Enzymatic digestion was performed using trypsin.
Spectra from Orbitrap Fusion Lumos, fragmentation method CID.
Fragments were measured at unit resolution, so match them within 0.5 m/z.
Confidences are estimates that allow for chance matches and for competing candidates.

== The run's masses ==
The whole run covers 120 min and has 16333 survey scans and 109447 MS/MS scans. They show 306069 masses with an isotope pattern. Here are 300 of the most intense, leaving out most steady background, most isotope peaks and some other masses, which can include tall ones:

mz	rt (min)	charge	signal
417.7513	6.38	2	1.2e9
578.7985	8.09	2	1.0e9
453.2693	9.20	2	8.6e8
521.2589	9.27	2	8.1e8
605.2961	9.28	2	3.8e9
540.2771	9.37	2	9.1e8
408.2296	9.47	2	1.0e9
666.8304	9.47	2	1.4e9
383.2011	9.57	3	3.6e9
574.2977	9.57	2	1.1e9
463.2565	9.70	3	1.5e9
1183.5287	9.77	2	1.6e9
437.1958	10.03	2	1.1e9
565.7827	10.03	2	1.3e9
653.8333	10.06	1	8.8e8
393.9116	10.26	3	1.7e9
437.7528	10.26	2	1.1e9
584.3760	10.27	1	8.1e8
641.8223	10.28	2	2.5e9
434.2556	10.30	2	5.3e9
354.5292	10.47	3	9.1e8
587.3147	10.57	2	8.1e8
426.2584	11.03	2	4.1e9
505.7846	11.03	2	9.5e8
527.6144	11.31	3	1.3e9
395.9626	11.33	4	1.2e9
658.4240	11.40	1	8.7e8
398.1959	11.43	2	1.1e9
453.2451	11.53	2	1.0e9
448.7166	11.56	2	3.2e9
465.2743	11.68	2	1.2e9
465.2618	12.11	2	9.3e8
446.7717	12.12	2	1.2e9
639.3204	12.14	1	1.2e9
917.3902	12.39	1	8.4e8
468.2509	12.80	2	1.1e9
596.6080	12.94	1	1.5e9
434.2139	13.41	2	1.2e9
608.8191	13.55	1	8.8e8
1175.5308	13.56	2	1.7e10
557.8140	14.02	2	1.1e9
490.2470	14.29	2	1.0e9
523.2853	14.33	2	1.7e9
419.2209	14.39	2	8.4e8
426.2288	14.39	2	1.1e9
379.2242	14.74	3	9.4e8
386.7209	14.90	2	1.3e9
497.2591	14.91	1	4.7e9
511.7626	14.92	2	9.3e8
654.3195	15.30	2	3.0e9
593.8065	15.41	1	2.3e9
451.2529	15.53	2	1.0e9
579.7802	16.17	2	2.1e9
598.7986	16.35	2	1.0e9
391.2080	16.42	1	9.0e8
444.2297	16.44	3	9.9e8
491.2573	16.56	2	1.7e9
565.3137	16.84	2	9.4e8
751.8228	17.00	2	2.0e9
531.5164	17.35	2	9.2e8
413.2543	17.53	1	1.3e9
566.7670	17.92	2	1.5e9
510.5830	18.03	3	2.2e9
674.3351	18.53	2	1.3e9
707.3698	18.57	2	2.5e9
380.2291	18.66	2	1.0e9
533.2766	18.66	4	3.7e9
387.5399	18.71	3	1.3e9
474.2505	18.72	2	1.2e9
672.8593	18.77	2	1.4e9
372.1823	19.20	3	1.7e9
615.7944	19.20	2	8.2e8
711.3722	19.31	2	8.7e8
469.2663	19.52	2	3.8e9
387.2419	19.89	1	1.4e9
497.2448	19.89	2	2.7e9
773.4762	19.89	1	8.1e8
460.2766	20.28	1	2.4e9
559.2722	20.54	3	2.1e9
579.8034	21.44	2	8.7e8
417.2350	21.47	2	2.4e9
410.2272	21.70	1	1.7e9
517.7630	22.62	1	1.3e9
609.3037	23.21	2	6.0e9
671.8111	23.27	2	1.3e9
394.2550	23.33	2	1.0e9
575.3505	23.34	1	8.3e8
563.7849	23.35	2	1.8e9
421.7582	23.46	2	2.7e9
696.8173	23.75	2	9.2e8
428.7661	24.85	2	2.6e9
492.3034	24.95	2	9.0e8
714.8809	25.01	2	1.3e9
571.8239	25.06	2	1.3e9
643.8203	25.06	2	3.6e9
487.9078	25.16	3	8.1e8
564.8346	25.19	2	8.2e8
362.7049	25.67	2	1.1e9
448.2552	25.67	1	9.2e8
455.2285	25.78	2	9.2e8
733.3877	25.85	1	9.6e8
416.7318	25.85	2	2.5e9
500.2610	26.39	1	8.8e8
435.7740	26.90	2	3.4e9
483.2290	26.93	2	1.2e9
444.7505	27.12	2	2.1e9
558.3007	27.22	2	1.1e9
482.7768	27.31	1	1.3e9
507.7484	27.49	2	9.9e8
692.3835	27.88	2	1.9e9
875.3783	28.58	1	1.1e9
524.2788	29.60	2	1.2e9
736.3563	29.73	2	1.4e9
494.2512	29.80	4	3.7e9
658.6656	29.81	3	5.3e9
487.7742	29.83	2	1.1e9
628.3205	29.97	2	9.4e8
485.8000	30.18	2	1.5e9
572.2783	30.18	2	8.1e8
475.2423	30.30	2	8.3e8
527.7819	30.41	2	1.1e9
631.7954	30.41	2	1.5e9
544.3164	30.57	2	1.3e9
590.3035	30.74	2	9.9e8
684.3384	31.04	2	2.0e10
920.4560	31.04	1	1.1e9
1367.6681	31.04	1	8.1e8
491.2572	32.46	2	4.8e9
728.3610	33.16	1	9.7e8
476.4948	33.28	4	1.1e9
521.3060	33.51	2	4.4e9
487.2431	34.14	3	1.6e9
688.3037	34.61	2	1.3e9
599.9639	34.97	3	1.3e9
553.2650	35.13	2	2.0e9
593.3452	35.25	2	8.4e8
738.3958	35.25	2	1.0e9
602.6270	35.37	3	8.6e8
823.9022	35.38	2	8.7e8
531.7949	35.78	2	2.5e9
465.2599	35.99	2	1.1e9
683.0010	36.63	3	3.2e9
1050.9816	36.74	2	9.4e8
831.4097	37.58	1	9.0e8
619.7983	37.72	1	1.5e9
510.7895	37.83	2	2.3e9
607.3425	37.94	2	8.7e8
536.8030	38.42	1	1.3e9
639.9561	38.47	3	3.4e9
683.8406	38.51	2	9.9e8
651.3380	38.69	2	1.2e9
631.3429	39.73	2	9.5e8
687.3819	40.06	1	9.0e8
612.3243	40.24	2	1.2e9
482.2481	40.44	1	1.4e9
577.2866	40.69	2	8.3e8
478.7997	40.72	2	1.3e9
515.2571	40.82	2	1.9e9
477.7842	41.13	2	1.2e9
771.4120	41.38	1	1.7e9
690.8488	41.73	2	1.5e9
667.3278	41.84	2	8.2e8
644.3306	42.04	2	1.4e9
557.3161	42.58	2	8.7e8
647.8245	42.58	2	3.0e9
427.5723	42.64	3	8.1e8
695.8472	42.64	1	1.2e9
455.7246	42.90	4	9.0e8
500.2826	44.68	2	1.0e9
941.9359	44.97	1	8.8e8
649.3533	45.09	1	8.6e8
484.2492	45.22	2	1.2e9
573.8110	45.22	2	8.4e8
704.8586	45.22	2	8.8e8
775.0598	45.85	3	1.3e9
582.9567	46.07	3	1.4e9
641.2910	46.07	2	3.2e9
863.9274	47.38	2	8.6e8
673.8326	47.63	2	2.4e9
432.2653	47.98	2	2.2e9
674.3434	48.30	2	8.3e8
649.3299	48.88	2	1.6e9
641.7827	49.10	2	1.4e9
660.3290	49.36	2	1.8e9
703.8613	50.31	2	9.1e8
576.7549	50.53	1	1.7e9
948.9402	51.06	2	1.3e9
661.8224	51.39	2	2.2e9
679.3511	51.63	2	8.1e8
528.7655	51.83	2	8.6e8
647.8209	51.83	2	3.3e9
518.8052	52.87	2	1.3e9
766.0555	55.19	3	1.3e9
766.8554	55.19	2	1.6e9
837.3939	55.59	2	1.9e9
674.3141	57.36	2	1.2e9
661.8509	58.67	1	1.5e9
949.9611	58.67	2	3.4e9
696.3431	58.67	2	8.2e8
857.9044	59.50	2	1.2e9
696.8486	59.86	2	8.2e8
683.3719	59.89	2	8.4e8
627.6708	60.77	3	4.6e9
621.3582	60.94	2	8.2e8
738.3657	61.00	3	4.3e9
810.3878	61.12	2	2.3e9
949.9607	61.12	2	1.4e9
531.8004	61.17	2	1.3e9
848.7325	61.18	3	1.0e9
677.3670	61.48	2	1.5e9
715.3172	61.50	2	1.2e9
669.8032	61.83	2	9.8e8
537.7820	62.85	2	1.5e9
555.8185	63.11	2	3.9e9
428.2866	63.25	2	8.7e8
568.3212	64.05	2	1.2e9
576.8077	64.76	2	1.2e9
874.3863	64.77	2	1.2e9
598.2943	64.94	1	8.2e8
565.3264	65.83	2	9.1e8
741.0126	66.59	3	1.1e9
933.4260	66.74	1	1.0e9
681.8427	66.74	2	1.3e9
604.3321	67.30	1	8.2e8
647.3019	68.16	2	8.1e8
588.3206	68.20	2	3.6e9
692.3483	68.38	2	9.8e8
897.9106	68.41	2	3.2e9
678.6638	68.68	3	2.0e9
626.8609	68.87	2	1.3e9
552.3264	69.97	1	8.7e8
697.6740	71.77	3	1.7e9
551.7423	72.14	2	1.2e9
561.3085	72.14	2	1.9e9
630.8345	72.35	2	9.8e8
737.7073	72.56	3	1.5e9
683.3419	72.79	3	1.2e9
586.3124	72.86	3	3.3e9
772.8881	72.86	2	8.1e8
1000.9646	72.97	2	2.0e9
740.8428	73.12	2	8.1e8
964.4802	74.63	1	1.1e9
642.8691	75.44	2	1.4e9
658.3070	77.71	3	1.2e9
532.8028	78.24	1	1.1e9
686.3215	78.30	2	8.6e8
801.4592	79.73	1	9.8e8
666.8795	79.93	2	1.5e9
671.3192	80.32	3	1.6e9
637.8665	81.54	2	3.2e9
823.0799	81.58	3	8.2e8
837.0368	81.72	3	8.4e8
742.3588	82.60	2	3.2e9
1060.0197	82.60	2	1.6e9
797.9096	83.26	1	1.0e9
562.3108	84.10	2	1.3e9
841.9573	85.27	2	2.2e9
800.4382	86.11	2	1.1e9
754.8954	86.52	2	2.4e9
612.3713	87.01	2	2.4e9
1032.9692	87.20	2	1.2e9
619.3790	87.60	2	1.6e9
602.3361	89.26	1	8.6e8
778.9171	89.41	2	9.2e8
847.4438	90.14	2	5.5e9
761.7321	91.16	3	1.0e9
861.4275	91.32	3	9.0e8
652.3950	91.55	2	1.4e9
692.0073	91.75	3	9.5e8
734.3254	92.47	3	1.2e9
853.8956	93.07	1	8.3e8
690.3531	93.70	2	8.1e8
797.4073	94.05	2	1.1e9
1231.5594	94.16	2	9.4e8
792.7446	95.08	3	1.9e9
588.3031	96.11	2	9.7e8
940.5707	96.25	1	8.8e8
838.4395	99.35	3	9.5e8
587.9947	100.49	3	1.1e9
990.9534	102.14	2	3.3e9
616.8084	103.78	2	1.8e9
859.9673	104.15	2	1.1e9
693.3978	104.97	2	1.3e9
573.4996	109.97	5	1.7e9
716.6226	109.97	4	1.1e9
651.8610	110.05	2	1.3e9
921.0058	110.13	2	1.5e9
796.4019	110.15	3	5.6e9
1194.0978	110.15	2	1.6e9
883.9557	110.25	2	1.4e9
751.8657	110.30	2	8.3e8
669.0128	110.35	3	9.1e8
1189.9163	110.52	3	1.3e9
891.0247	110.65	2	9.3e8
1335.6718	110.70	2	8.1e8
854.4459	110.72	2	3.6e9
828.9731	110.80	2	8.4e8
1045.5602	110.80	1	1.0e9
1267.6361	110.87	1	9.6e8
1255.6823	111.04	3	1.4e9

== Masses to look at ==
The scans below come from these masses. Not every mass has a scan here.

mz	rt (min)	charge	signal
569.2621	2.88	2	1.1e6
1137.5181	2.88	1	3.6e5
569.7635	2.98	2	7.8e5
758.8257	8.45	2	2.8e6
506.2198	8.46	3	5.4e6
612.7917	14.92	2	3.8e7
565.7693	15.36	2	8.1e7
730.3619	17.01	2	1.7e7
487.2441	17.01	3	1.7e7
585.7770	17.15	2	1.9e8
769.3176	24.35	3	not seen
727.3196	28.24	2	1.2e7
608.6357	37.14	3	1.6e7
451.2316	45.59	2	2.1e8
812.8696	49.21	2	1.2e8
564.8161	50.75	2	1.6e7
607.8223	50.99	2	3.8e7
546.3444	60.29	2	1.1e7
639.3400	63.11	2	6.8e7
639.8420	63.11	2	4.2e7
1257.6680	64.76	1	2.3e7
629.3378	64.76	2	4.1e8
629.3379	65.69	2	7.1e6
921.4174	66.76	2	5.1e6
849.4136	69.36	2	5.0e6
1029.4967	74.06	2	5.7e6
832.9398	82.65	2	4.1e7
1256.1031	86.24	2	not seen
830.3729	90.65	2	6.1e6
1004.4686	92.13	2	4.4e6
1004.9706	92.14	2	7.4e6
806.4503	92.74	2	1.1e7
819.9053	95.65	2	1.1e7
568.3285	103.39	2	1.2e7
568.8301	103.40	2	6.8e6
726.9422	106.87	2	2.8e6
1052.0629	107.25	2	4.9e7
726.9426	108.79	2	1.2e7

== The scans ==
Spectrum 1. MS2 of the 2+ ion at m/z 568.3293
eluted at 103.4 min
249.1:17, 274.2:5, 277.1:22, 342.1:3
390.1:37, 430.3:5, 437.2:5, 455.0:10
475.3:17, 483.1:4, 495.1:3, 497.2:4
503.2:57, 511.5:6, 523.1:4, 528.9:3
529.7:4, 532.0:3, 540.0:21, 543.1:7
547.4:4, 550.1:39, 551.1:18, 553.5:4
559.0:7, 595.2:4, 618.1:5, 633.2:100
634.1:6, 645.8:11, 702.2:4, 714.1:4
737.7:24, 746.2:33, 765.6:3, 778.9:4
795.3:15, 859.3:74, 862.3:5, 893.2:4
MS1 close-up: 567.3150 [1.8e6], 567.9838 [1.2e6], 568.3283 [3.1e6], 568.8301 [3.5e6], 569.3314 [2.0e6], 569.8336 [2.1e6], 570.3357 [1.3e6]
Peak labels: 274.2 [y2 +VR]; 633.2 [y5 +PFD]; 746.2 [y6 +L]; 859.3 [y7 +L]; 430.3 [y7^2+]; 277.1 [b2 +IY]; 390.1 [b3 +L]; 503.2 [b4 +L]; 862.3 [b7 +PFD]; 249.1 [a2]; 475.3 [a4]; 634.1 [y5 isotope]
Rank 1: IYLLPFDVR
Confidence in the match: 0.99
Runners-up: none close

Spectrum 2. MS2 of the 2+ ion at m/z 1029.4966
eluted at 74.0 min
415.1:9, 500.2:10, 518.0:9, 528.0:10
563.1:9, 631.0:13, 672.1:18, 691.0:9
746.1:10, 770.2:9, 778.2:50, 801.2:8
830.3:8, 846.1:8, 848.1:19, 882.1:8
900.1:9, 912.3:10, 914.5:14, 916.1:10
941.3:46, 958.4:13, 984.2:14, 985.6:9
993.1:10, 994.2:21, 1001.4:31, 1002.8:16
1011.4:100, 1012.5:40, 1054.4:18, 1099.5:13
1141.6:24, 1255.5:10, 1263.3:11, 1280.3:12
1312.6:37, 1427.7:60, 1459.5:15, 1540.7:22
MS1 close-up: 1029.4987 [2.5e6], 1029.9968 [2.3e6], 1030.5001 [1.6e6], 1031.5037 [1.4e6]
Peak labels: 563.1 [y5]; 691.0 [y6 +Q]; 778.2 [y7 +S]; 941.3 [y8 +Y]; 1054.4 [y9 +L]; 528.0 [y9^2+]; 1141.6 [y10 +S]; 1255.5 [y11 +N]; 1312.6 [y12 +G]; 1427.7 [y13 +D]; 1540.7 [y14 +I]; 518.0 [b5]; 631.0 [b6 +I]; 746.1 [b7 +D]; 1280.3 [b12]; 500.2 [b5-H2O]; 900.1 [b9-NH3]; 1099.5 [b11-H2O]
Rank 1: DTSTLIDGNSLYSQSELSK
Confidence in the match: 0.99
Runners-up: none close

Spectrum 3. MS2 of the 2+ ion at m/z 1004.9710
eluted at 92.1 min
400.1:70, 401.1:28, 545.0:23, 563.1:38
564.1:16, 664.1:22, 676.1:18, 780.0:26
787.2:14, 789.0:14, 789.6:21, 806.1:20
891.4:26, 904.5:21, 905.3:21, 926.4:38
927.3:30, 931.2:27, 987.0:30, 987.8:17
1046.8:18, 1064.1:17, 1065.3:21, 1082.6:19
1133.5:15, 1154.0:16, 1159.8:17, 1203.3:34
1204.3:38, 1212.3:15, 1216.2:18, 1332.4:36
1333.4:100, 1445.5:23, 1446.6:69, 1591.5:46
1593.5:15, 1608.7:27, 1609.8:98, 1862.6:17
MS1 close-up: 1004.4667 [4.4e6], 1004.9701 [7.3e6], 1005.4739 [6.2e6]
Peak labels: 664.1 [y6]; 926.4 [y8 +FD]; 1203.3 [y10 +NY]; 1332.4 [y11 +E]; 1608.7 [y13 +YI]; 904.5 [y15^2+ +AQ]; 676.1 [b6]; 787.2 [b7-H2O]; 1065.3 [b9-NH3]; 1212.3 [b10-NH3]; 400.1 [y4 or b4]; 563.1 [y5 or b5]; 1445.5 [y12 or b12]; 1591.5 [b13-NH3 or y13-NH3]
Rank 1: EAAQYIENYFDTYPGVK at M+1
Confidence in the match: 0.98
Runners-up: none close

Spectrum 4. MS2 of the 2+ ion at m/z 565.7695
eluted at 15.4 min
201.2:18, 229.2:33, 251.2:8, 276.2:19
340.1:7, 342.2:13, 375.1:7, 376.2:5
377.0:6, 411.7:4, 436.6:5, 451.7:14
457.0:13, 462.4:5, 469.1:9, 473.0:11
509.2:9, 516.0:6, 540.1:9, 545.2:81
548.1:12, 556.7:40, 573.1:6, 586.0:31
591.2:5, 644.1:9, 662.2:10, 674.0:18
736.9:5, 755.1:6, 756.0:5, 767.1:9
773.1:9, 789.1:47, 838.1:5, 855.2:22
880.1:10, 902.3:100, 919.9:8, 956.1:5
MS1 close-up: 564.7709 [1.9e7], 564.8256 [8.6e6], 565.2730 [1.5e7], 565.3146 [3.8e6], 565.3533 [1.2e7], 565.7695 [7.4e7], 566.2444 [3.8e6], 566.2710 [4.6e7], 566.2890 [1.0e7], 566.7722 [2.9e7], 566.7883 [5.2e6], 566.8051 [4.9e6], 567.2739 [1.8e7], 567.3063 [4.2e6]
Peak labels: 276.2 [y2 +TR]; 545.2 [y5 +PGD]; 674.0 [y6 +E]; 789.1 [y7 +D]; 902.3 [y8 +I]; 451.7 [y8^2+]; 229.2 [b2 +VE]; 342.2 [b3 +I]; 457.0 [b4 +D]; 586.0 [b5 +E]; 855.2 [b8 +PGD]; 201.2 [a2]; 556.7 [prec-H2O^2+]
Rank 1: VEIDEPGDTR
Confidence in the match: 0.99
Runners-up: none close

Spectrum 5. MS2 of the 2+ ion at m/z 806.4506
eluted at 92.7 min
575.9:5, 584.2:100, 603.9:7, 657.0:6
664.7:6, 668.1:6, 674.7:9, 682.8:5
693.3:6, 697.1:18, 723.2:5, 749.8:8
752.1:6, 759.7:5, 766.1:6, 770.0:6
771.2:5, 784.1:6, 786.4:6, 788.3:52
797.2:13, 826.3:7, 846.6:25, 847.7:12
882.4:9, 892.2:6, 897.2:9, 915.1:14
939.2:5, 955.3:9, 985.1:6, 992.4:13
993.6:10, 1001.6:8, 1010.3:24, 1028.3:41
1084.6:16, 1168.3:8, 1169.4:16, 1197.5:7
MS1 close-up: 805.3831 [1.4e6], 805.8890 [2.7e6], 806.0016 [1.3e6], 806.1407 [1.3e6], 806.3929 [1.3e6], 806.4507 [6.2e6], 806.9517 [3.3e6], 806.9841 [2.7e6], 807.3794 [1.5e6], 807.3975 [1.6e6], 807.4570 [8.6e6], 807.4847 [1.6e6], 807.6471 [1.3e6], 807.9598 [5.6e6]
Peak labels: 584.2 [y5]; 697.1 [y6 +I]; 826.3 [y7 +E]; 955.3 [y8 +E]; 1084.6 [y9 +E]; 1197.5 [y10 +L]; 749.8 [y13^2+ +STI]; 786.4 [b7]; 915.1 [b8 +E]; 1028.3 [b9 +I]; 897.2 [b8-H2O]; 1010.3 [b9-H2O]; 797.2 [prec-H2O^2+]
Rank 1: ISTILEEEIPAQLR
Confidence in the match: 0.99
Runners-up: none close

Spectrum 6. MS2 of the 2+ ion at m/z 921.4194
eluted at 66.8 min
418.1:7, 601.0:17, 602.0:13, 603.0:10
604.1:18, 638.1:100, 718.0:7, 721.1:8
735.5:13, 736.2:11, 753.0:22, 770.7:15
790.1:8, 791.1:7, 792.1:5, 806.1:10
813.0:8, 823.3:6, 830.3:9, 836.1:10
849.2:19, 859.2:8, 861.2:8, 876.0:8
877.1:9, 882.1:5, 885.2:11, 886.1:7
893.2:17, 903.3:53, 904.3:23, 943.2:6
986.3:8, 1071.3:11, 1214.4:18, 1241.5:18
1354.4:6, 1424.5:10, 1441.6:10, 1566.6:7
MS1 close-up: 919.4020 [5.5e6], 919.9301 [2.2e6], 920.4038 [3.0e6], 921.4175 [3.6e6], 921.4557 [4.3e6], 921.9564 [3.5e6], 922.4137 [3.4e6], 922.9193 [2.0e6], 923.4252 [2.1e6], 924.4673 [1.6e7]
Peak labels: 418.1 [y4]; 604.1 [y6 +AD]; 735.5 [y7 +M]; 849.2 [y8 +N]; 986.3 [y9 +H]; 1214.4 [y10 +C[Nethylmaleimide]]; 1441.6 [y12 +NI]; 721.1 [y12^2+]; 770.7 [y13^2+ +V]; 893.2 [y15^2+ +IM]; 1424.5 [b12]; 1566.6 [b14 +AA]; 718.0 [y7-NH3]
Rank 1: GIMVNIC[Nethylmaleimide]HNMADAAEK
Confidence in the match: 0.99
Runners-up: none close

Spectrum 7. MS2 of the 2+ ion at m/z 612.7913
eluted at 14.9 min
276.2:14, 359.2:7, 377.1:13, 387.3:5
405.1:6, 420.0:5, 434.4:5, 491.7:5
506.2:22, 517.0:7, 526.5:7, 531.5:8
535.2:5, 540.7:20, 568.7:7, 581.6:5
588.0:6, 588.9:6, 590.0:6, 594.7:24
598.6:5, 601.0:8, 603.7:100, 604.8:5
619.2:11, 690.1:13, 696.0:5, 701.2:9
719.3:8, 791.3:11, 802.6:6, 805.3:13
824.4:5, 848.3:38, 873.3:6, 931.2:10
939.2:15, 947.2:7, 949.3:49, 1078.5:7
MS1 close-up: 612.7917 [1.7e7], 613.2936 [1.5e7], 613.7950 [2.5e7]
Peak labels: 405.1 [y3 +EEK]; 506.2 [y4 +T]; 619.2 [y5 +L]; 690.1 [y6 +A]; 791.3 [y7 +T]; 848.3 [y8 +G]; 540.7 [y10^2+ +MT]; 377.1 [b4]; 535.2 [b6 +GT]; 719.3 [b8 +AL]; 1078.5 [b11 +TEE]; 359.2 [b4-H2O]; 517.0 [b6-H2O]; 701.2 [b8-H2O]; 276.2 [y2 or b3]; 931.2 [b10-H2O or y9-H2O]; 949.3 [y9 or b10]; 603.7 [prec-H2O^2+]
Rank 1: SGMTGTALTEEK
Confidence in the match: 0.99
Runners-up: none close

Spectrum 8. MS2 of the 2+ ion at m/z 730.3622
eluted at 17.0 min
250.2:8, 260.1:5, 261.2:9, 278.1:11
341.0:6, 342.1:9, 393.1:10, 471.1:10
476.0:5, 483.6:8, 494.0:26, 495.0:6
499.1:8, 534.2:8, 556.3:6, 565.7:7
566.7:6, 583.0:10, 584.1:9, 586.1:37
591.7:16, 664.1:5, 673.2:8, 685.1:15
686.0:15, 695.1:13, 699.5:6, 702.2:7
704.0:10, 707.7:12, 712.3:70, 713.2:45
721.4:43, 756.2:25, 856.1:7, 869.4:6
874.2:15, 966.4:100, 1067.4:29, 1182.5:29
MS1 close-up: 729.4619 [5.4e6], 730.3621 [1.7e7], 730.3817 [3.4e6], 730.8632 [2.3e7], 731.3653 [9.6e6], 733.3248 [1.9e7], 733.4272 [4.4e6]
Peak labels: 341.0 [y3 +HGK]; 499.1 [y5 +GT]; 586.1 [y6 +S]; 685.1 [y7 +V]; 756.2 [y8 +A]; 869.4 [y9 +I]; 966.4 [y10 +P]; 483.6 [y10^2+]; 1067.4 [y11 +T]; 534.2 [y11^2+]; 1182.5 [y12 +D]; 591.7 [y12^2+]; 673.2 [y13^2+ +Y]; 278.1 [b2 +NY]; 393.1 [b3 +D]; 494.0 [b4 +T]; 704.0 [b6 +PI]; 874.2 [b8 +AV]; 664.1 [y13-H2O^2+]; 260.1 [b2-H2O]; 476.0 [b4-H2O]; 856.1 [b8-H2O]; 721.4 [prec-H2O^2+]; 495.0 [b4 isotope]
Rank 1: NYDTPIAVSGTHGK
Confidence in the match: 0.99
Runners-up: none close

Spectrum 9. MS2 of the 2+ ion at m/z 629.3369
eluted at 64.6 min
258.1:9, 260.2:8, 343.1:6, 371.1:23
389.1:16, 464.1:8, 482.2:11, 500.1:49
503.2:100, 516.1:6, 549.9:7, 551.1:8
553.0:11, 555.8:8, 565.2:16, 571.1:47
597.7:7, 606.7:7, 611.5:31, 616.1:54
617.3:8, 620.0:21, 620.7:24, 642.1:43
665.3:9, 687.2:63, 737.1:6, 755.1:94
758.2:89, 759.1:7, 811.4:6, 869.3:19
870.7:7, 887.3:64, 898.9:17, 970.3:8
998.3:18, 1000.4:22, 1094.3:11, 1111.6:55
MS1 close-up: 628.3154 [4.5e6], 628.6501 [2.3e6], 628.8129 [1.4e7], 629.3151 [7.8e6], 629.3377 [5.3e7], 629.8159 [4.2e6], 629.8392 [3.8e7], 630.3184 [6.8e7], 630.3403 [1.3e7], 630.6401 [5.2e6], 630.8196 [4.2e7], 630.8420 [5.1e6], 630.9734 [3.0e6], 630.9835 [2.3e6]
Peak labels: 260.2 [y2 +LK]; 389.1 [y3 +E]; 503.2 [y4 +N]; 616.1 [y5 +I]; 687.2 [y6 +A]; 758.2 [y7 +A]; 887.3 [y8 +E]; 1000.4 [y9 +L]; 565.2 [y10^2+ +E]; 258.1 [b3 +GAE]; 371.1 [b4 +L]; 500.1 [b5 +E]; 571.1 [b6 +A]; 642.1 [b7 +A]; 755.1 [b8 +I]; 869.3 [b9 +N]; 998.3 [b10 +E]; 1111.6 [b11 +L]; 482.2 [b5-H2O]; 553.0 [b6-H2O]; 737.1 [b8-H2O]; 1094.3 [b11-NH3]; 343.1 [a4]; 970.3 [a10]; 620.0 [prec-H2O^2+]; 617.3 [y5 isotope]; 759.1 [y7 isotope]
Rank 1: GAELEAAINELK
Confidence in the match: 0.99
Runners-up: none close

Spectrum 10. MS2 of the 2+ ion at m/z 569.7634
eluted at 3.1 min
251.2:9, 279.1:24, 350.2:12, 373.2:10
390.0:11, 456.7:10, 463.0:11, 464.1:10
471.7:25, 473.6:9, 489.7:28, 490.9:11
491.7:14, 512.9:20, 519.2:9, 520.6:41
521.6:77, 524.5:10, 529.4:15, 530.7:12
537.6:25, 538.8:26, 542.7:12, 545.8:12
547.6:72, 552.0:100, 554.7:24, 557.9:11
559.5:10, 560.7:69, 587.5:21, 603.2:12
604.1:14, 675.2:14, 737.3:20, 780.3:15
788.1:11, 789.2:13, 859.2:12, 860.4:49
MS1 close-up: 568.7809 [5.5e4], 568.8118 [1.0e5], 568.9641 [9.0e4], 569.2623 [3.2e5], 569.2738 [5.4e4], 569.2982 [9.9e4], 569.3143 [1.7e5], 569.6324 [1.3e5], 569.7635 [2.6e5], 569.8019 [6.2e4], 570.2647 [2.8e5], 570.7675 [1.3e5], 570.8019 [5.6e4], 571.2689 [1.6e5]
Peak labels: 390.0 [y3 +ENK]; 603.2 [y5 +NV]; 279.1 [b2 +YD]; 350.2 [b3 +A]; 373.2 [y3-NH3]; 860.4 [b8-NH3]; 251.2 [a2]; 560.7 [prec-H2O^2+]
Rank 1: YDANANVENK at M+1
Confidence in the match: 0.95
Runners-up: none close

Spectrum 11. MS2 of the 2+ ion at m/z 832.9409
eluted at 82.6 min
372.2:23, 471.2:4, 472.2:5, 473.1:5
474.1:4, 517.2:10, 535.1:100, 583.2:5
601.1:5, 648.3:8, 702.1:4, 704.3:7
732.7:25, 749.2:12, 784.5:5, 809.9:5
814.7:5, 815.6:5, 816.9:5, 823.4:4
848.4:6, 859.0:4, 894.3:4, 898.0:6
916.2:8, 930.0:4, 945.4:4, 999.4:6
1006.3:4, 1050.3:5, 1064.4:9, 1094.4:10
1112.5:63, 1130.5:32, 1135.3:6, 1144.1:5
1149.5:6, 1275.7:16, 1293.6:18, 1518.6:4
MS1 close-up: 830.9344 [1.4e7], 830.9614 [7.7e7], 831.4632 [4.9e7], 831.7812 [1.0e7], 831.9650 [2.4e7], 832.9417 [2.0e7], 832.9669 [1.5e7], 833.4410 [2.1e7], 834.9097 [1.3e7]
Peak labels: 372.2 [y3 +PQK]; 535.1 [y4 +Y]; 648.3 [y5 +I]; 749.2 [y6 +T]; 848.4 [y7 +V]; 1064.4 [y9 +SE]; 1135.3 [y10 +A]; 732.7 [y13^2+ +SEL]; 601.1 [b6]; 916.2 [b9 +SEV]; 1130.5 [b11 +TI]; 1293.6 [b12 +Y]; 1518.6 [b14 +PQ]; 517.2 [y4-H2O]; 583.2 [b6-H2O]; 999.4 [b10-H2O]; 1112.5 [b11-H2O]; 1275.7 [b12-H2O]
Rank 1: SLSELASEVTIYPQK
Confidence in the match: 0.99
Runners-up: none close

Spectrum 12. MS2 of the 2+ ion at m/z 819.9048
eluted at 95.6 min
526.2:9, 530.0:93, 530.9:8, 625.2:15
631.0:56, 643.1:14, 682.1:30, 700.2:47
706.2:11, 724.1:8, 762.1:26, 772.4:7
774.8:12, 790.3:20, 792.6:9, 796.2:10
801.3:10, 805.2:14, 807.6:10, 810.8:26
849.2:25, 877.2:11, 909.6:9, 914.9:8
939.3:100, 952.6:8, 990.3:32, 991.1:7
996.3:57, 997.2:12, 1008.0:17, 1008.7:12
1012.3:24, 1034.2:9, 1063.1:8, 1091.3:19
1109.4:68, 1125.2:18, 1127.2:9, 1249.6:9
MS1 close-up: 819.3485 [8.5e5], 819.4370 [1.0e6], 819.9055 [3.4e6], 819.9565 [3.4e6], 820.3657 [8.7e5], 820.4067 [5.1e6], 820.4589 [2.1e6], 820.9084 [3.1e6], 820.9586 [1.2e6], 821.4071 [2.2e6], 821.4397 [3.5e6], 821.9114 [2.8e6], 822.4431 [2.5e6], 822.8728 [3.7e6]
Peak labels: 530.0 [y4]; 631.0 [y5 +T]; 762.1 [y6 +M]; 849.2 [y7 +S]; 1012.3 [y8 +Y]; 1125.2 [y9 +I]; 790.3 [b7]; 877.2 [b8 +S]; 1109.4 [b10 +MT]; 772.4 [b7-H2O]; 990.3 [b9-H2O]; 1091.3 [b10-H2O]; 810.8 [prec-H2O^2+]; 530.9 [y4 isotope]; 991.1 [b9-H2O isotope]
Rank 1: SIEAIIYSMTPQ[Deamidated]ER
Confidence in the match: 0.85
Runners-up: none close

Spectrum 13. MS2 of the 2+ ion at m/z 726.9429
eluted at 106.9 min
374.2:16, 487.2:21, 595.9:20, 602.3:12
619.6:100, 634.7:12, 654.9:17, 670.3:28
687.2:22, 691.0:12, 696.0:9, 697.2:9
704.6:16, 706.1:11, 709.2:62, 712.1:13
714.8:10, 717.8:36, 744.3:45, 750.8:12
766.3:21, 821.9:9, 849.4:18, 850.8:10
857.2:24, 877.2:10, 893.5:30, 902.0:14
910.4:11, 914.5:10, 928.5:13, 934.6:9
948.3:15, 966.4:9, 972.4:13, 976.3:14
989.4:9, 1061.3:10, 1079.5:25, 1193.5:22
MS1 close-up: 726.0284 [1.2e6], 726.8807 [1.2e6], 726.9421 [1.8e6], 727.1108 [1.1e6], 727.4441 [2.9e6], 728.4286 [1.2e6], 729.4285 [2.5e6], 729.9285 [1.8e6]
Peak labels: 374.2 [y3 +NLK]; 487.2 [y4 +L]; 687.2 [y6 +TV]; 744.3 [y7 +G]; 928.5 [y9 +AL]; 619.6 [y13^2+]; 709.2 [b8]; 766.3 [b9 +G]; 966.4 [b11 +TV]; 1079.5 [b12 +L]; 1193.5 [b13 +N]; 849.4 [b10-H2O]; 948.3 [b11-H2O]; 670.3 [y6-NH3 or y14^2+]; 717.8 [prec-H2O^2+]
Rank 1: ITPAAAALGTVLNLK
Confidence in the match: 0.99
Runners-up: none close

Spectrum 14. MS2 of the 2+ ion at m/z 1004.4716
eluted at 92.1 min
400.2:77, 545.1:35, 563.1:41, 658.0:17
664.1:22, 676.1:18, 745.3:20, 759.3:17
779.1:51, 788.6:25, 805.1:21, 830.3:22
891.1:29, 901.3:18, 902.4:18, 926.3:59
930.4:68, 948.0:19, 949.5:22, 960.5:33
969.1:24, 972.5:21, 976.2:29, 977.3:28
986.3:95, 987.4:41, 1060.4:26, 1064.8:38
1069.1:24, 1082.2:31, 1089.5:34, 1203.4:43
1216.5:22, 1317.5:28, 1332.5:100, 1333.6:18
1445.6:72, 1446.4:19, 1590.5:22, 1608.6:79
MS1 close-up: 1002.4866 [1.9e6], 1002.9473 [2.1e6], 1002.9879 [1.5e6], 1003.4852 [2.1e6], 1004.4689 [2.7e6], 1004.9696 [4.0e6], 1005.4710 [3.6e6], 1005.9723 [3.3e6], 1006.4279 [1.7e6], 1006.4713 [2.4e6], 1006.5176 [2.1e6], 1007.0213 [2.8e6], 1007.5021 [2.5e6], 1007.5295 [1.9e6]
Peak labels: 400.2 [y4]; 664.1 [y6 +TY]; 779.1 [y7 +D]; 926.3 [y8 +F]; 1089.5 [y9 +Y]; 1203.4 [y10 +N]; 1332.5 [y11 +E]; 1445.6 [y12 +I]; 1608.6 [y13 +Y]; 676.1 [b6]; 1082.2 [b9 +ENY]; 901.3 [b8-H2O]; 1590.5 [b13-H2O]; 545.1 [b5-H2O or y9^2+]; 563.1 [b5 or y5]; 805.1 [y13^2+ or b7]; 1333.6 [y11 isotope]; 1446.4 [y12 isotope]
Rank 1: EAAQYIENYFDTYPGVK
Confidence in the match: 0.99
Runners-up: none close

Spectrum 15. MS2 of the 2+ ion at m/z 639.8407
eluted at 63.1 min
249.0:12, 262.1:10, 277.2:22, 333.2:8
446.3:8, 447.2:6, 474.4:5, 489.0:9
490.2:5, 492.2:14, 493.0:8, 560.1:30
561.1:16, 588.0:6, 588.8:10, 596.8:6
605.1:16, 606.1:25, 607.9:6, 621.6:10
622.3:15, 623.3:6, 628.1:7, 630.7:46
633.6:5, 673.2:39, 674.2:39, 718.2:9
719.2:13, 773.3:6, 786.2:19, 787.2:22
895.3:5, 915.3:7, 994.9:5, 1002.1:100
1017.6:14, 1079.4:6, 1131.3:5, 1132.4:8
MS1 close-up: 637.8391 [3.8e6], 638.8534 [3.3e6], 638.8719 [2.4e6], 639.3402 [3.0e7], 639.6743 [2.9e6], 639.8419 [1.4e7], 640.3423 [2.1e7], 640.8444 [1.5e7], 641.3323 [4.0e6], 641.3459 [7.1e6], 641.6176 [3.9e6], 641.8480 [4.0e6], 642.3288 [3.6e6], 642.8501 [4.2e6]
Peak labels: 262.1 [y2 +DK]; 333.2 [y3 +A]; 446.3 [y4 +L]; 560.1 [y5 +N]; 673.2 [y6 +L]; 786.2 [y7 +I]; 277.2 [b2 +FE]; 492.2 [b4 +SQ]; 605.1 [b5 +I]; 718.2 [b6 +L]; 1131.3 [b10]; 588.0 [b5-NH3]; 249.0 [a2]; 630.7 [prec-H2O^2+]
Rank 1: FESQILNLADK at M+1
Confidence in the match: 0.60
Runners-up: FESQILN[Deamidated]LADK (0.35)

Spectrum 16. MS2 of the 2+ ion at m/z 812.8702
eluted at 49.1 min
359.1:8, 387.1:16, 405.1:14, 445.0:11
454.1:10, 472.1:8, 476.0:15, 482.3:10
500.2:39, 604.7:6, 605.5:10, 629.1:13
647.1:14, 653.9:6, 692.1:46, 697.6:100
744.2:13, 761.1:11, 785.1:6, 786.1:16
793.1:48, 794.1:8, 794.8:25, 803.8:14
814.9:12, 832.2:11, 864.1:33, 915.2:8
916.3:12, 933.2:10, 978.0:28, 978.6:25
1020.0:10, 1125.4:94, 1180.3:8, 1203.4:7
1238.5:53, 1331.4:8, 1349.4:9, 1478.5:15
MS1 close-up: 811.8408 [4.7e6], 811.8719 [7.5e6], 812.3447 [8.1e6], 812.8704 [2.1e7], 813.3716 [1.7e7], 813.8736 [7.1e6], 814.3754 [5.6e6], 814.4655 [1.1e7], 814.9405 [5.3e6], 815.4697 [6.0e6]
Peak labels: 405.1 [y3 +EEK]; 476.0 [y4 +A]; 692.1 [y6 +SE]; 793.1 [y7 +T]; 864.1 [y8 +A]; 1125.4 [y10 +FN]; 1238.5 [y11 +L]; 387.1 [b4]; 500.2 [b5 +L]; 647.1 [b6 +F]; 761.1 [b7 +N]; 832.2 [b8 +A]; 933.2 [b9 +T]; 1349.4 [b13]; 1478.5 [b14 +E]; 629.1 [b6-H2O]; 744.2 [b7-NH3]; 915.2 [b9-H2O]; 916.3 [b9-NH3]; 1203.4 [b12-NH3]; 1331.4 [b13-H2O]; 359.1 [a4]; 472.1 [a5]; 803.8 [prec-H2O^2+]; 794.1 [y7 isotope]
Rank 1: GDDVLFNATSEAEEK
Confidence in the match: 0.99
Runners-up: none close

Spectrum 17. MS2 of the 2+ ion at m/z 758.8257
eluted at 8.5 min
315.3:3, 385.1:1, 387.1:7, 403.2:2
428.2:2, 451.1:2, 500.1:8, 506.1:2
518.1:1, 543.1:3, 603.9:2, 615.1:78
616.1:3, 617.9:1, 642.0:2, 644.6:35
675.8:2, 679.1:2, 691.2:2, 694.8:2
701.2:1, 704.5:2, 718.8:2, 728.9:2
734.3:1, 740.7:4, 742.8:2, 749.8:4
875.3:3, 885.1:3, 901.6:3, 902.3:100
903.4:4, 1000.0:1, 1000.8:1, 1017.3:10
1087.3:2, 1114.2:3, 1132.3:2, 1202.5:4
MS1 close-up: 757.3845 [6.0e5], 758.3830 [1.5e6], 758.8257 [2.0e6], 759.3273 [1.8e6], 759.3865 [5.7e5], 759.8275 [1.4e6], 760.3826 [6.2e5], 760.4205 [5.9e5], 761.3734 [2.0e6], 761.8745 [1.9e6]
Peak labels: 691.2 [y5]; 902.3 [y7 +PN]; 1017.3 [y8 +D]; 644.6 [y10^2+ +RD]; 500.1 [b4]; 615.1 [b5 +D]; 749.8 [prec-H2O^2+]; 616.1 [b5 isotope]; 903.4 [y7 isotope]
Rank 1: IDRDDPNSSNC[Nethylmaleimide]R
Confidence in the match: 0.99
Runners-up: none close

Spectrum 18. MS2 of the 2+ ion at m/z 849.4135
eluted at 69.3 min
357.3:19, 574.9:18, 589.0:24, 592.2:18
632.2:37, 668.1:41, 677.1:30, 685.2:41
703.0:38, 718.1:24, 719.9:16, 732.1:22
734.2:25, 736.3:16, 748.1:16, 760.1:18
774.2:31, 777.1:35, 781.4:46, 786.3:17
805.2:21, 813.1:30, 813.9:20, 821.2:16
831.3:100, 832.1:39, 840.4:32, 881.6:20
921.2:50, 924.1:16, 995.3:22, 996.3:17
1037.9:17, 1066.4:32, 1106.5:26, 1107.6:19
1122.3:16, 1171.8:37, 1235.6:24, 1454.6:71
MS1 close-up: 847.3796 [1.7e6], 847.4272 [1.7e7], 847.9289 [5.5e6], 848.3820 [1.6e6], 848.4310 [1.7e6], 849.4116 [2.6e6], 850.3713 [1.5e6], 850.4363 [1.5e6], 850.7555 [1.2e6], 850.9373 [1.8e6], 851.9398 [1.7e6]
Peak labels: 357.3 [y3 +LPK]; 574.9 [y5 +SM]; 632.2 [y6 +G]; 703.0 [y7 +A]; 774.2 [y8 +A]; 921.2 [y9 +F]; 1106.5 [y11 +GQ]; 1235.6 [y12 +E]; 592.2 [b5]; 777.1 [b7 +GQ]; 924.1 [b8 +F]; 995.3 [b9 +A]; 1066.4 [b10 +A]; 1454.6 [b14]; 760.1 [b7-NH3]; 840.4 [prec-H2O^2+]; 996.3 [b9 isotope]; 1107.6 [y11 isotope]
Rank 1: AYVEEGQFAAGSMLPK
Confidence in the match: 0.99
Runners-up: none close

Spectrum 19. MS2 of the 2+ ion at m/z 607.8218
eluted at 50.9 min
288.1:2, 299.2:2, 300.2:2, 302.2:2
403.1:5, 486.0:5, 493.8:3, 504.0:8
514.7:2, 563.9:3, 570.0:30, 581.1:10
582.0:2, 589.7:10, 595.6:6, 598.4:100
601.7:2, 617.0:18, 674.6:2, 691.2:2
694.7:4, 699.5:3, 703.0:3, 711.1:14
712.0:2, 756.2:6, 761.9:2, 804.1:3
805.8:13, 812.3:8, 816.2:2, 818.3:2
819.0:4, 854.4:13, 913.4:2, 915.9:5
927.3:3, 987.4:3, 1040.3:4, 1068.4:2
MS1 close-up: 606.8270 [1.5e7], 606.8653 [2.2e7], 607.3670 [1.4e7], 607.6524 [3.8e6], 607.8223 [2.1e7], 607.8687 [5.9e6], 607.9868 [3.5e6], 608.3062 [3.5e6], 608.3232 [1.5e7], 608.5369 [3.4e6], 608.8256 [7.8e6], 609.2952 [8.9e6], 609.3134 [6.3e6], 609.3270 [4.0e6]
Peak labels: 288.1 [y2 +LR]; 711.1 [y6]; 812.3 [y7 +T]; 913.4 [y8 +T]; 514.7 [y9^2+ +D]; 403.1 [b4]; 504.0 [b5 +T]; 617.0 [b6 +I]; 927.3 [b9 +PNV]; 1040.3 [b10 +L]; 581.1 [y5-NH3]; 486.0 [b5-H2O]; 582.0 [y5-NH3 isotope]; 712.0 [y6 isotope]
Rank 1: ADDTTIPNVLR
Confidence in the match: 0.99
Runners-up: none close

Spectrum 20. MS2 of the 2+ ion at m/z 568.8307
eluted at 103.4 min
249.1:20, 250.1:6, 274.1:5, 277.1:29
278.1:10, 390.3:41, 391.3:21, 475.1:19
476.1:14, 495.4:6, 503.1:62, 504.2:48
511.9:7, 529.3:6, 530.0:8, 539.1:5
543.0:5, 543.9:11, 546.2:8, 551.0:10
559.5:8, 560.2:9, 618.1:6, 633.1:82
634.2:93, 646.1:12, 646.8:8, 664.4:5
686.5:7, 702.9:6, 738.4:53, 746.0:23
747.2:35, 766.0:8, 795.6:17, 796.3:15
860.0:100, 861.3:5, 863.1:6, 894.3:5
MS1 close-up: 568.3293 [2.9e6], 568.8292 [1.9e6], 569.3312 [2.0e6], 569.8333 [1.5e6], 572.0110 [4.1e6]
Peak labels: 274.1 [y2 +VR]; 633.1 [y5 +PFD]; 746.0 [y6 +L]; 277.1 [b2 +IY]; 390.3 [b3 +L]; 503.1 [b4 +L]; 747.2 [b6 +PF]; 249.1 [a2]; 475.1 [a4]; 559.5 [prec-H2O^2+]
Rank 1: IYLLPFDVR at M+1
Confidence in the match: 0.99
Runners-up: none close

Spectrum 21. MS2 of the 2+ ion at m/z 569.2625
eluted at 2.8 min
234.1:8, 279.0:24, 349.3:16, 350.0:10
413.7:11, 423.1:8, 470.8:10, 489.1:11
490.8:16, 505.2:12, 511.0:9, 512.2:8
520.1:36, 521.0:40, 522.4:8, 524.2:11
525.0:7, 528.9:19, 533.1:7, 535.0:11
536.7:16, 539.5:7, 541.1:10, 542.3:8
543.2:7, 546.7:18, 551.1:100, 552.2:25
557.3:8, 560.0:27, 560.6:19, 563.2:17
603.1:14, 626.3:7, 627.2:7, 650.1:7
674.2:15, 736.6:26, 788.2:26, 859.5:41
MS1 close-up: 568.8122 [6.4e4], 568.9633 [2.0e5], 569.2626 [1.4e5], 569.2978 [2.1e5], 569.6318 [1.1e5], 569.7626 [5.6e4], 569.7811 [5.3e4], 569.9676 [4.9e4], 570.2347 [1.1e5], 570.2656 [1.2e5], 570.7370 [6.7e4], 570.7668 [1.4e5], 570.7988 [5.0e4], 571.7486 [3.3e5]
Peak labels: 489.1 [y4]; 603.1 [y5 +N]; 674.2 [y6 +A]; 788.2 [y7 +N]; 859.5 [y8 +A]; 279.0 [b2 +YD]; 350.0 [b3 +A]; 535.0 [b5 +NA]; 560.0 [prec-H2O^2+]
Rank 1: YDANANVENK
Confidence in the match: 0.99
Runners-up: none close

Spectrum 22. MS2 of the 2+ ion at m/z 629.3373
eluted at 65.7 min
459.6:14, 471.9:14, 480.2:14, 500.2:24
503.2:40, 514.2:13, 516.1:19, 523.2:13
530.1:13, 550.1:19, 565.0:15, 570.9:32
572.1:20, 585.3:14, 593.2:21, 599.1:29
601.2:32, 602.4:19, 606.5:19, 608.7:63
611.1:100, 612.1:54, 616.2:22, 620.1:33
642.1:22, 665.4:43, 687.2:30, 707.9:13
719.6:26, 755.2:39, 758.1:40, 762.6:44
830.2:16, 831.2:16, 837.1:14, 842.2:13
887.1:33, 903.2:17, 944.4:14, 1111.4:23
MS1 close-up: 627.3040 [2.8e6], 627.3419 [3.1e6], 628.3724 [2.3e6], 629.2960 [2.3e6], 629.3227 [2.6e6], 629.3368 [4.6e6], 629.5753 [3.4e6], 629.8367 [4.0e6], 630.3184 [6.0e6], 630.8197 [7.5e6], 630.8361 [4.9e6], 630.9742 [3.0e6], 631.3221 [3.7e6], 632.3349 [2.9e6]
Same precursor as scan 9. The peaks in common include scan 9's b8, b11, y4, y5, y6, y7, y8 and y10^2+.
Peak labels: 503.2 [y4]; 616.2 [y5 +I]; 687.2 [y6 +A]; 758.1 [y7 +A]; 887.1 [y8 +E]; 565.0 [y10^2+ +EL]; 601.2 [y11^2+ +A]; 500.2 [b5]; 570.9 [b6 +A]; 642.1 [b7 +A]; 755.2 [b8 +I]; 1111.4 [b11 +NEL]; 599.1 [y5-NH3]; 620.1 [prec-H2O^2+]
Rank 1: GAELEAAINELK
Confidence in the match: 0.99
Runners-up: none close

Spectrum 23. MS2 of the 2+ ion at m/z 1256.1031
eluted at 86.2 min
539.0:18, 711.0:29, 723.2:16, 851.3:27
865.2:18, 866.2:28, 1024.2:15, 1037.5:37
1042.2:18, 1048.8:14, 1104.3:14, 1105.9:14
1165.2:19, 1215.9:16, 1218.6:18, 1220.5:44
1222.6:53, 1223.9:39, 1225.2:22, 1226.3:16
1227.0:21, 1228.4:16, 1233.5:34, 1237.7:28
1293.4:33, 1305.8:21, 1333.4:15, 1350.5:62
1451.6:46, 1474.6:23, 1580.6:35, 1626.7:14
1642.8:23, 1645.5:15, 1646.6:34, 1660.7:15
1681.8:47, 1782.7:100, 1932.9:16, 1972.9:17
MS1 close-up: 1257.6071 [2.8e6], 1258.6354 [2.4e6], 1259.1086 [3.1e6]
Peak labels: 539.0 [y5]; 723.2 [y7 +AL]; 851.3 [y9 +GA]; 1037.5 [y10 +W]; 1165.2 [y11 +Q]; 1222.6 [y12 +G]; 1293.4 [y13 +A]; 1350.5 [y14 +G]; 1451.6 [y15 +T]; 1580.6 [y16 +E]; 1681.8 [y17 +T]; 1782.7 [y18 +T]; 1048.8 [y21^2+ +TNV]; 1218.6 [b12]; 1474.6 [b15 +AGQ]; 1660.7 [b16 +W]; 1972.9 [b20]; 1042.2 [b10-H2O]
Rank 1: EEGVTNVTTETGAGQWGAALSYAAK
Confidence in the match: 0.99
Runners-up: none close

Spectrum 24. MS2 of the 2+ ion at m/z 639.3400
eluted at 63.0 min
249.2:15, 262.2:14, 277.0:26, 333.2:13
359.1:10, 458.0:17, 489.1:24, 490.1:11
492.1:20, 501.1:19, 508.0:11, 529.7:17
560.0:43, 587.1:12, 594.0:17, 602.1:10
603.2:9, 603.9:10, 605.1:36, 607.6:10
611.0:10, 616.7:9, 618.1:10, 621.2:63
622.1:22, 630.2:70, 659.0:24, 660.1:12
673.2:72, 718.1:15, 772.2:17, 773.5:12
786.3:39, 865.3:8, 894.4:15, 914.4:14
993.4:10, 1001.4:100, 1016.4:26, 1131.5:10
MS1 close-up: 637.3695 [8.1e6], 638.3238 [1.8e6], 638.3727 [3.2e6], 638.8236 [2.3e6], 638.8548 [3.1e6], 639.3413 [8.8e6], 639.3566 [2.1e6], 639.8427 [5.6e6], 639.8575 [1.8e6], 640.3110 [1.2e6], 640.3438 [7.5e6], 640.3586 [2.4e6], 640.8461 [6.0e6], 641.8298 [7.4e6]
Peak labels: 262.2 [y2 +DK]; 333.2 [y3 +A]; 560.0 [y5 +NL]; 673.2 [y6 +L]; 786.3 [y7 +I]; 914.4 [y8 +Q]; 1001.4 [y9 +S]; 501.1 [y9^2+]; 277.0 [b2 +FE]; 492.1 [b4 +SQ]; 605.1 [b5 +I]; 718.1 [b6 +L]; 1016.4 [b9 +NLA]; 1131.5 [b10 +D]; 587.1 [b5-H2O]; 249.2 [a2]; 630.2 [prec-H2O^2+]
Rank 1: FESQILNLADK
Confidence in the match: 0.99
Runners-up: none close

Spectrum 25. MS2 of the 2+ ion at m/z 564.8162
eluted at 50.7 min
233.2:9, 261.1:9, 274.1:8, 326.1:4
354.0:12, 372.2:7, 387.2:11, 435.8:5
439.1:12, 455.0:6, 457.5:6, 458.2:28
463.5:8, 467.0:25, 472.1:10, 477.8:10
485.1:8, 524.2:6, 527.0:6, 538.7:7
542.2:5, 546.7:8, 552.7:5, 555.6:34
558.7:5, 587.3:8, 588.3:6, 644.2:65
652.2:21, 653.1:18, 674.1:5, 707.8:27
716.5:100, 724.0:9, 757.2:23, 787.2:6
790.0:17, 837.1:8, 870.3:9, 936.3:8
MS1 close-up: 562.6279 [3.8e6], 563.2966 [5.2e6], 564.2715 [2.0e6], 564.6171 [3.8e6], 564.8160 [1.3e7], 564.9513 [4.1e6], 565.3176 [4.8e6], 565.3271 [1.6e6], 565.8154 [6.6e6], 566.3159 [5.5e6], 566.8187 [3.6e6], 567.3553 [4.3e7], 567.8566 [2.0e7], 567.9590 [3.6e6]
Peak labels: 274.1 [y2 +VR]; 387.2 [y3 +I]; 458.2 [y4 +A]; 587.3 [y5 +E]; 644.2 [y6 +G]; 757.2 [y7 +I]; 870.3 [y8 +I]; 435.8 [y8^2+]; 372.2 [b3 +EEI]; 485.1 [b4 +I]; 542.2 [b5 +G]; 354.0 [b3-H2O]; 467.0 [b4-H2O]; 524.2 [b5-H2O]; 936.3 [b9-H2O]; 555.6 [prec-H2O^2+]
Rank 1: EEIIGEAIVR
Confidence in the match: 0.99
Runners-up: none close

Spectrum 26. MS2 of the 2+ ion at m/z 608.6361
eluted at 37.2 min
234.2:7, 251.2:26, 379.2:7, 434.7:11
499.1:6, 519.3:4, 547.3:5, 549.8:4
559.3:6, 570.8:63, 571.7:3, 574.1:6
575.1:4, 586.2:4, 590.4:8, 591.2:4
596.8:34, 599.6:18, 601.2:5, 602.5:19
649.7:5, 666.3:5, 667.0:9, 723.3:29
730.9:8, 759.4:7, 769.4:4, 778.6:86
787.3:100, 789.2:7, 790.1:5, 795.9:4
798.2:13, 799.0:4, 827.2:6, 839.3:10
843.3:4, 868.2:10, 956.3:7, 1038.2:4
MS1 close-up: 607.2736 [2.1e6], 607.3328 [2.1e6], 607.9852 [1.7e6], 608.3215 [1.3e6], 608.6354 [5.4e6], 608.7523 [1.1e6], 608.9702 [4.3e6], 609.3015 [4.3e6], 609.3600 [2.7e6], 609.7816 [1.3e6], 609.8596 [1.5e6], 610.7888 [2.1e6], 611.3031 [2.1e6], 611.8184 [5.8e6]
Peak labels: none made
Rank 1: none found

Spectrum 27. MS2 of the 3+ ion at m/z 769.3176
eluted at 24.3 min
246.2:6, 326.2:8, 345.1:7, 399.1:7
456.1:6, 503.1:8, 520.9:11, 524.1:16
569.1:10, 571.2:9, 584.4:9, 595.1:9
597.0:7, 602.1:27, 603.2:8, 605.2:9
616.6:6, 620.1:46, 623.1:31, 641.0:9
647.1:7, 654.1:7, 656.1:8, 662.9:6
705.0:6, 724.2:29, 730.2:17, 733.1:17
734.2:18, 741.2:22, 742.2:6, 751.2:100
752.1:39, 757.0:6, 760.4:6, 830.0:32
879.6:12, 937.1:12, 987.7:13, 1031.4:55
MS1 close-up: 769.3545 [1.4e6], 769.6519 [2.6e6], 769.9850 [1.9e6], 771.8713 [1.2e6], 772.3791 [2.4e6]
Peak labels: none made
Rank 1: none found

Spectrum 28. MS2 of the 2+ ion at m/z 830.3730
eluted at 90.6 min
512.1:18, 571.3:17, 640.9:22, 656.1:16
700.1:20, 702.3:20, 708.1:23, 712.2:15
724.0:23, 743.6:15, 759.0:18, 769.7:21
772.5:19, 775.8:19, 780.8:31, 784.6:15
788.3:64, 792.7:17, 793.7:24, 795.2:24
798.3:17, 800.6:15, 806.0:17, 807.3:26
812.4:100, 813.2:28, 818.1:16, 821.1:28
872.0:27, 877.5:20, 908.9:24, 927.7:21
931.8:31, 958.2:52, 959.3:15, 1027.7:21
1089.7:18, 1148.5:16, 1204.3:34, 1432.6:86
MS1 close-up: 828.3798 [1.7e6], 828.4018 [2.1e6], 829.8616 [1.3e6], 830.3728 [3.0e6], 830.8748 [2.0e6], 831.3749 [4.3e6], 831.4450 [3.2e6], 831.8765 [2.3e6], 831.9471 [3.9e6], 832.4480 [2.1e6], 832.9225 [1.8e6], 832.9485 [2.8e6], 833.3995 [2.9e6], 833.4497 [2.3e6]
Peak labels: 512.1 [y4]; 640.9 [y5 +E]; 788.3 [y6 +F]; 958.2 [y8 +GL]; 1204.3 [y10 +DM]; 1432.6 [y11 +C[Nethylmaleimide]]; 780.8 [y12^2+ +Q]; 702.3 [b5]; 759.0 [b6 +G]; 872.0 [b7 +L]; 1148.5 [b9 +FE]; 821.1 [prec-H2O^2+]; 959.3 [y8 isotope]
Rank 1: VQC[Nethylmaleimide]DMGLFETYTK
Confidence in the match: 0.99
Runners-up: none close

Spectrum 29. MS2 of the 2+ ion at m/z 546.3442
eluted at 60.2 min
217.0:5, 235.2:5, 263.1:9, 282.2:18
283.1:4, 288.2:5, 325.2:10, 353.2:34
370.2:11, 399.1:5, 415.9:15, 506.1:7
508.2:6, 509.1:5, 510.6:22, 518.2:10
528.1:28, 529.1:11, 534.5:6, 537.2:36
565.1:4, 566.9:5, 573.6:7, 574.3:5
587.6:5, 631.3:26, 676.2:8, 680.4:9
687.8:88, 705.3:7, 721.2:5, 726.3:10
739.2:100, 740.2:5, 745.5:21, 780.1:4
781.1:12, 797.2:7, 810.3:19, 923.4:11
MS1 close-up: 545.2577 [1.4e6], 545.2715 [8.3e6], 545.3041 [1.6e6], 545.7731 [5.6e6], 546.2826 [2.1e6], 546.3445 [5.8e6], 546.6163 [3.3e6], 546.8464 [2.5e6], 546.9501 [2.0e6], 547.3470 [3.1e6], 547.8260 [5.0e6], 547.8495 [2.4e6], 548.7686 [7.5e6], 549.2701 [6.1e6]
Peak labels: 415.9 [y4]; 739.2 [y7 +PLI]; 370.2 [y7^2+]; 810.3 [y8 +A]; 923.4 [y9 +L]; 510.6 [y10^2+ +P]; 282.2 [b3 +APL]; 353.2 [b4 +A]; 676.2 [b7 +PLI]; 399.1 [y4-NH3]; 721.2 [y7-H2O]; 325.2 [a4]; 537.2 [prec-H2O^2+]; 740.2 [y7 isotope]
Rank 1: APLAPLIPTAK
Confidence in the match: 0.99
Runners-up: none close

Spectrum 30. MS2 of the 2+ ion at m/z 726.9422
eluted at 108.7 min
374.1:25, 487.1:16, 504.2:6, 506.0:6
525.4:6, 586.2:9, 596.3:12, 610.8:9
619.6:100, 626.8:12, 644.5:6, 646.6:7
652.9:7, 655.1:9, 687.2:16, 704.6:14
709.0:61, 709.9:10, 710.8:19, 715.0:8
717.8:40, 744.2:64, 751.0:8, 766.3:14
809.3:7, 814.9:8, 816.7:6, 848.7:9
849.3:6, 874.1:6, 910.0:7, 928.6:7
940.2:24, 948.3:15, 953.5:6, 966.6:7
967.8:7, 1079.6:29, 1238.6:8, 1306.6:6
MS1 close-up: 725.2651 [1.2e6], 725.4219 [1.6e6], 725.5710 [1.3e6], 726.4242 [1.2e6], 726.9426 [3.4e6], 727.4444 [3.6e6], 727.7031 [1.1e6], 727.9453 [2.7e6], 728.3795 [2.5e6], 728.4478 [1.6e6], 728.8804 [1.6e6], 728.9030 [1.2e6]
Same precursor as scan 13, but 2 min later. The peaks in common include that scan's b11, b12, y3, y4, y6, y7, y9 and y13^2+.
Peak labels: 374.1 [y3 +NLK]; 487.1 [y4 +L]; 586.2 [y5 +V]; 687.2 [y6 +T]; 744.2 [y7 +G]; 928.6 [y9 +AL]; 1238.6 [y13]; 619.6 [y13^2+]; 525.4 [b6]; 596.3 [b7 +A]; 709.0 [b8 +L]; 766.3 [b9 +G]; 966.6 [b11 +TV]; 1079.6 [b12 +L]; 1306.6 [b14 +NL]; 610.8 [y13-H2O^2+]; 849.3 [b10-H2O]; 948.3 [b11-H2O]; 717.8 [prec-H2O^2+]; 709.9 [b8 isotope]
Rank 1: ITPAAAALGTVLNLK
Confidence in the match: 0.99
Runners-up: none close

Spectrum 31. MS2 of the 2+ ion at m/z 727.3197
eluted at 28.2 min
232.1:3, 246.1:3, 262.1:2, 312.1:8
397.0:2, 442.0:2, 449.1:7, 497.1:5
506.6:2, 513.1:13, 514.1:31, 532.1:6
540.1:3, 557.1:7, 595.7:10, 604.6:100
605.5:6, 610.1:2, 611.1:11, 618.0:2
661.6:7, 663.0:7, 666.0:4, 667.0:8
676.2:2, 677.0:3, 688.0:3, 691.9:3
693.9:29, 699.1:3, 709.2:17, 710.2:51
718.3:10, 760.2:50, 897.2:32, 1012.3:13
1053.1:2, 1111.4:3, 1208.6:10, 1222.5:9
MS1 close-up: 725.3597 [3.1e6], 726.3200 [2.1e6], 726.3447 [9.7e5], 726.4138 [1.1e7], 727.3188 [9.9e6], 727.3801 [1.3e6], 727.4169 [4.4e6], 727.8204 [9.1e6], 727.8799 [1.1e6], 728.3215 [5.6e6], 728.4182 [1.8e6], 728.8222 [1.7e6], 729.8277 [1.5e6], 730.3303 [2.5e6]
Peak labels: 232.1 [y2 +GR]; 532.1 [y6]; 663.0 [y7 +M]; 760.2 [y8 +P]; 897.2 [y9 +H]; 449.1 [y9^2+]; 1012.3 [y10 +D]; 506.6 [y10^2+]; 1111.4 [y11 +V]; 1208.6 [y12 +P]; 604.6 [y12^2+]; 661.6 [y13^2+ +N]; 246.1 [b2 +MN]; 442.0 [b4 +PV]; 557.1 [b5 +D]; 693.9 [b6 +H]; 1222.5 [b12]; 514.1 [y6-H2O]; 595.7 [y12-H2O^2+]; 540.1 [b5-NH3]; 676.2 [b6-H2O]; 677.0 [b6-NH3]; 718.3 [prec-H2O^2+]
Rank 1: MNPVDHPMGGGEGR
Confidence in the match: 0.99
Runners-up: none close

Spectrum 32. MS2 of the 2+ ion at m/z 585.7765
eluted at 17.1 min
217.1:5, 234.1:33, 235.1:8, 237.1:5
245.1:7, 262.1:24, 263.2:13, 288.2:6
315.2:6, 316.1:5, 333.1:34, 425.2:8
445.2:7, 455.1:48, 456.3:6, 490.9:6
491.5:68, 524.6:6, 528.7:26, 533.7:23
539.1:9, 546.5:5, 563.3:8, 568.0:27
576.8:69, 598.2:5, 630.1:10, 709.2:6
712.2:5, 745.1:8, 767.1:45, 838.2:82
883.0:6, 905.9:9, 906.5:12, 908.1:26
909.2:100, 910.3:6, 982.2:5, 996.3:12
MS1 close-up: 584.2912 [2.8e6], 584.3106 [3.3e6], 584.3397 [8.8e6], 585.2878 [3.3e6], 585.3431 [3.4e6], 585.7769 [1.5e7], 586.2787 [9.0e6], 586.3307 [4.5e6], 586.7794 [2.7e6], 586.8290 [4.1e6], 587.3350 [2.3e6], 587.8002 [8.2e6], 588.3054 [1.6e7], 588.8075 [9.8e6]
Peak labels: 288.2 [y2 +LR]; 425.2 [y3 +H]; 539.1 [y4 +N]; 767.1 [y5 +C[Nethylmaleimide]]; 838.2 [y6 +A]; 909.2 [y7 +A]; 455.1 [y7^2+]; 528.7 [y8^2+ +F]; 262.1 [b2 +NF]; 333.1 [b3 +A]; 996.3 [b8]; 245.1 [b2-NH3]; 315.2 [b3-H2O]; 234.1 [a2]; 576.8 [prec-H2O^2+]; 910.3 [y7 isotope]
Rank 1: NFAAC[Nethylmaleimide]NHLR
Confidence in the match: 0.99
Runners-up: none close

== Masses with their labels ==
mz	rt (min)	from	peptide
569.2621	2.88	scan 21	YDANANVENK
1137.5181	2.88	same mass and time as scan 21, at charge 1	YDANANVENK
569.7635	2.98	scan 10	YDANANVENK at M+1
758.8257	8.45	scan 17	IDRDDPNSSNC[Nethylmaleimide]R
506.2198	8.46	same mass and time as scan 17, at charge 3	IDRDDPNSSNC[Nethylmaleimide]R
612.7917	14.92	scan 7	SGMTGTALTEEK
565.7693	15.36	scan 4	VEIDEPGDTR
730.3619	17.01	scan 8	NYDTPIAVSGTHGK
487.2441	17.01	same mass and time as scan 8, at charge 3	NYDTPIAVSGTHGK
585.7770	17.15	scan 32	NFAAC[Nethylmaleimide]NHLR
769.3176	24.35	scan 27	no label
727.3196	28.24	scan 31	MNPVDHPMGGGEGR
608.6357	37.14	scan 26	no label
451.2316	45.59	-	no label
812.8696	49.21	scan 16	GDDVLFNATSEAEEK
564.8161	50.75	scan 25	EEIIGEAIVR
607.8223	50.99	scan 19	ADDTTIPNVLR
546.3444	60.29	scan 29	APLAPLIPTAK
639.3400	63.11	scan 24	FESQILNLADK
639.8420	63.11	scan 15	FESQILNLADK at M+1 (uncertain)
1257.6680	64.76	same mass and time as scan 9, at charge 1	GAELEAAINELK
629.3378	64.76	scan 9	GAELEAAINELK
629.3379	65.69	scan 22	GAELEAAINELK
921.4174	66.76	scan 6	GIMVNIC[Nethylmaleimide]HNMADAAEK
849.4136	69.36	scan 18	AYVEEGQFAAGSMLPK
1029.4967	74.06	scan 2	DTSTLIDGNSLYSQSELSK
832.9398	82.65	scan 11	SLSELASEVTIYPQK
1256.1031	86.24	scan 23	EEGVTNVTTETGAGQWGAALSYAAK
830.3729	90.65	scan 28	VQC[Nethylmaleimide]DMGLFETYTK
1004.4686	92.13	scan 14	EAAQYIENYFDTYPGVK
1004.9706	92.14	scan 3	EAAQYIENYFDTYPGVK at M+1
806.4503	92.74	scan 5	ISTILEEEIPAQLR
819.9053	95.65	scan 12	SIEAIIYSMTPQ[Deamidated]ER
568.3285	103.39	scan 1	IYLLPFDVR
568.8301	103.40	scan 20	IYLLPFDVR at M+1
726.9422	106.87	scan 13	ITPAAAALGTVLNLK
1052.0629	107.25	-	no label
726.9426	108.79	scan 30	ITPAAAALGTVLNLK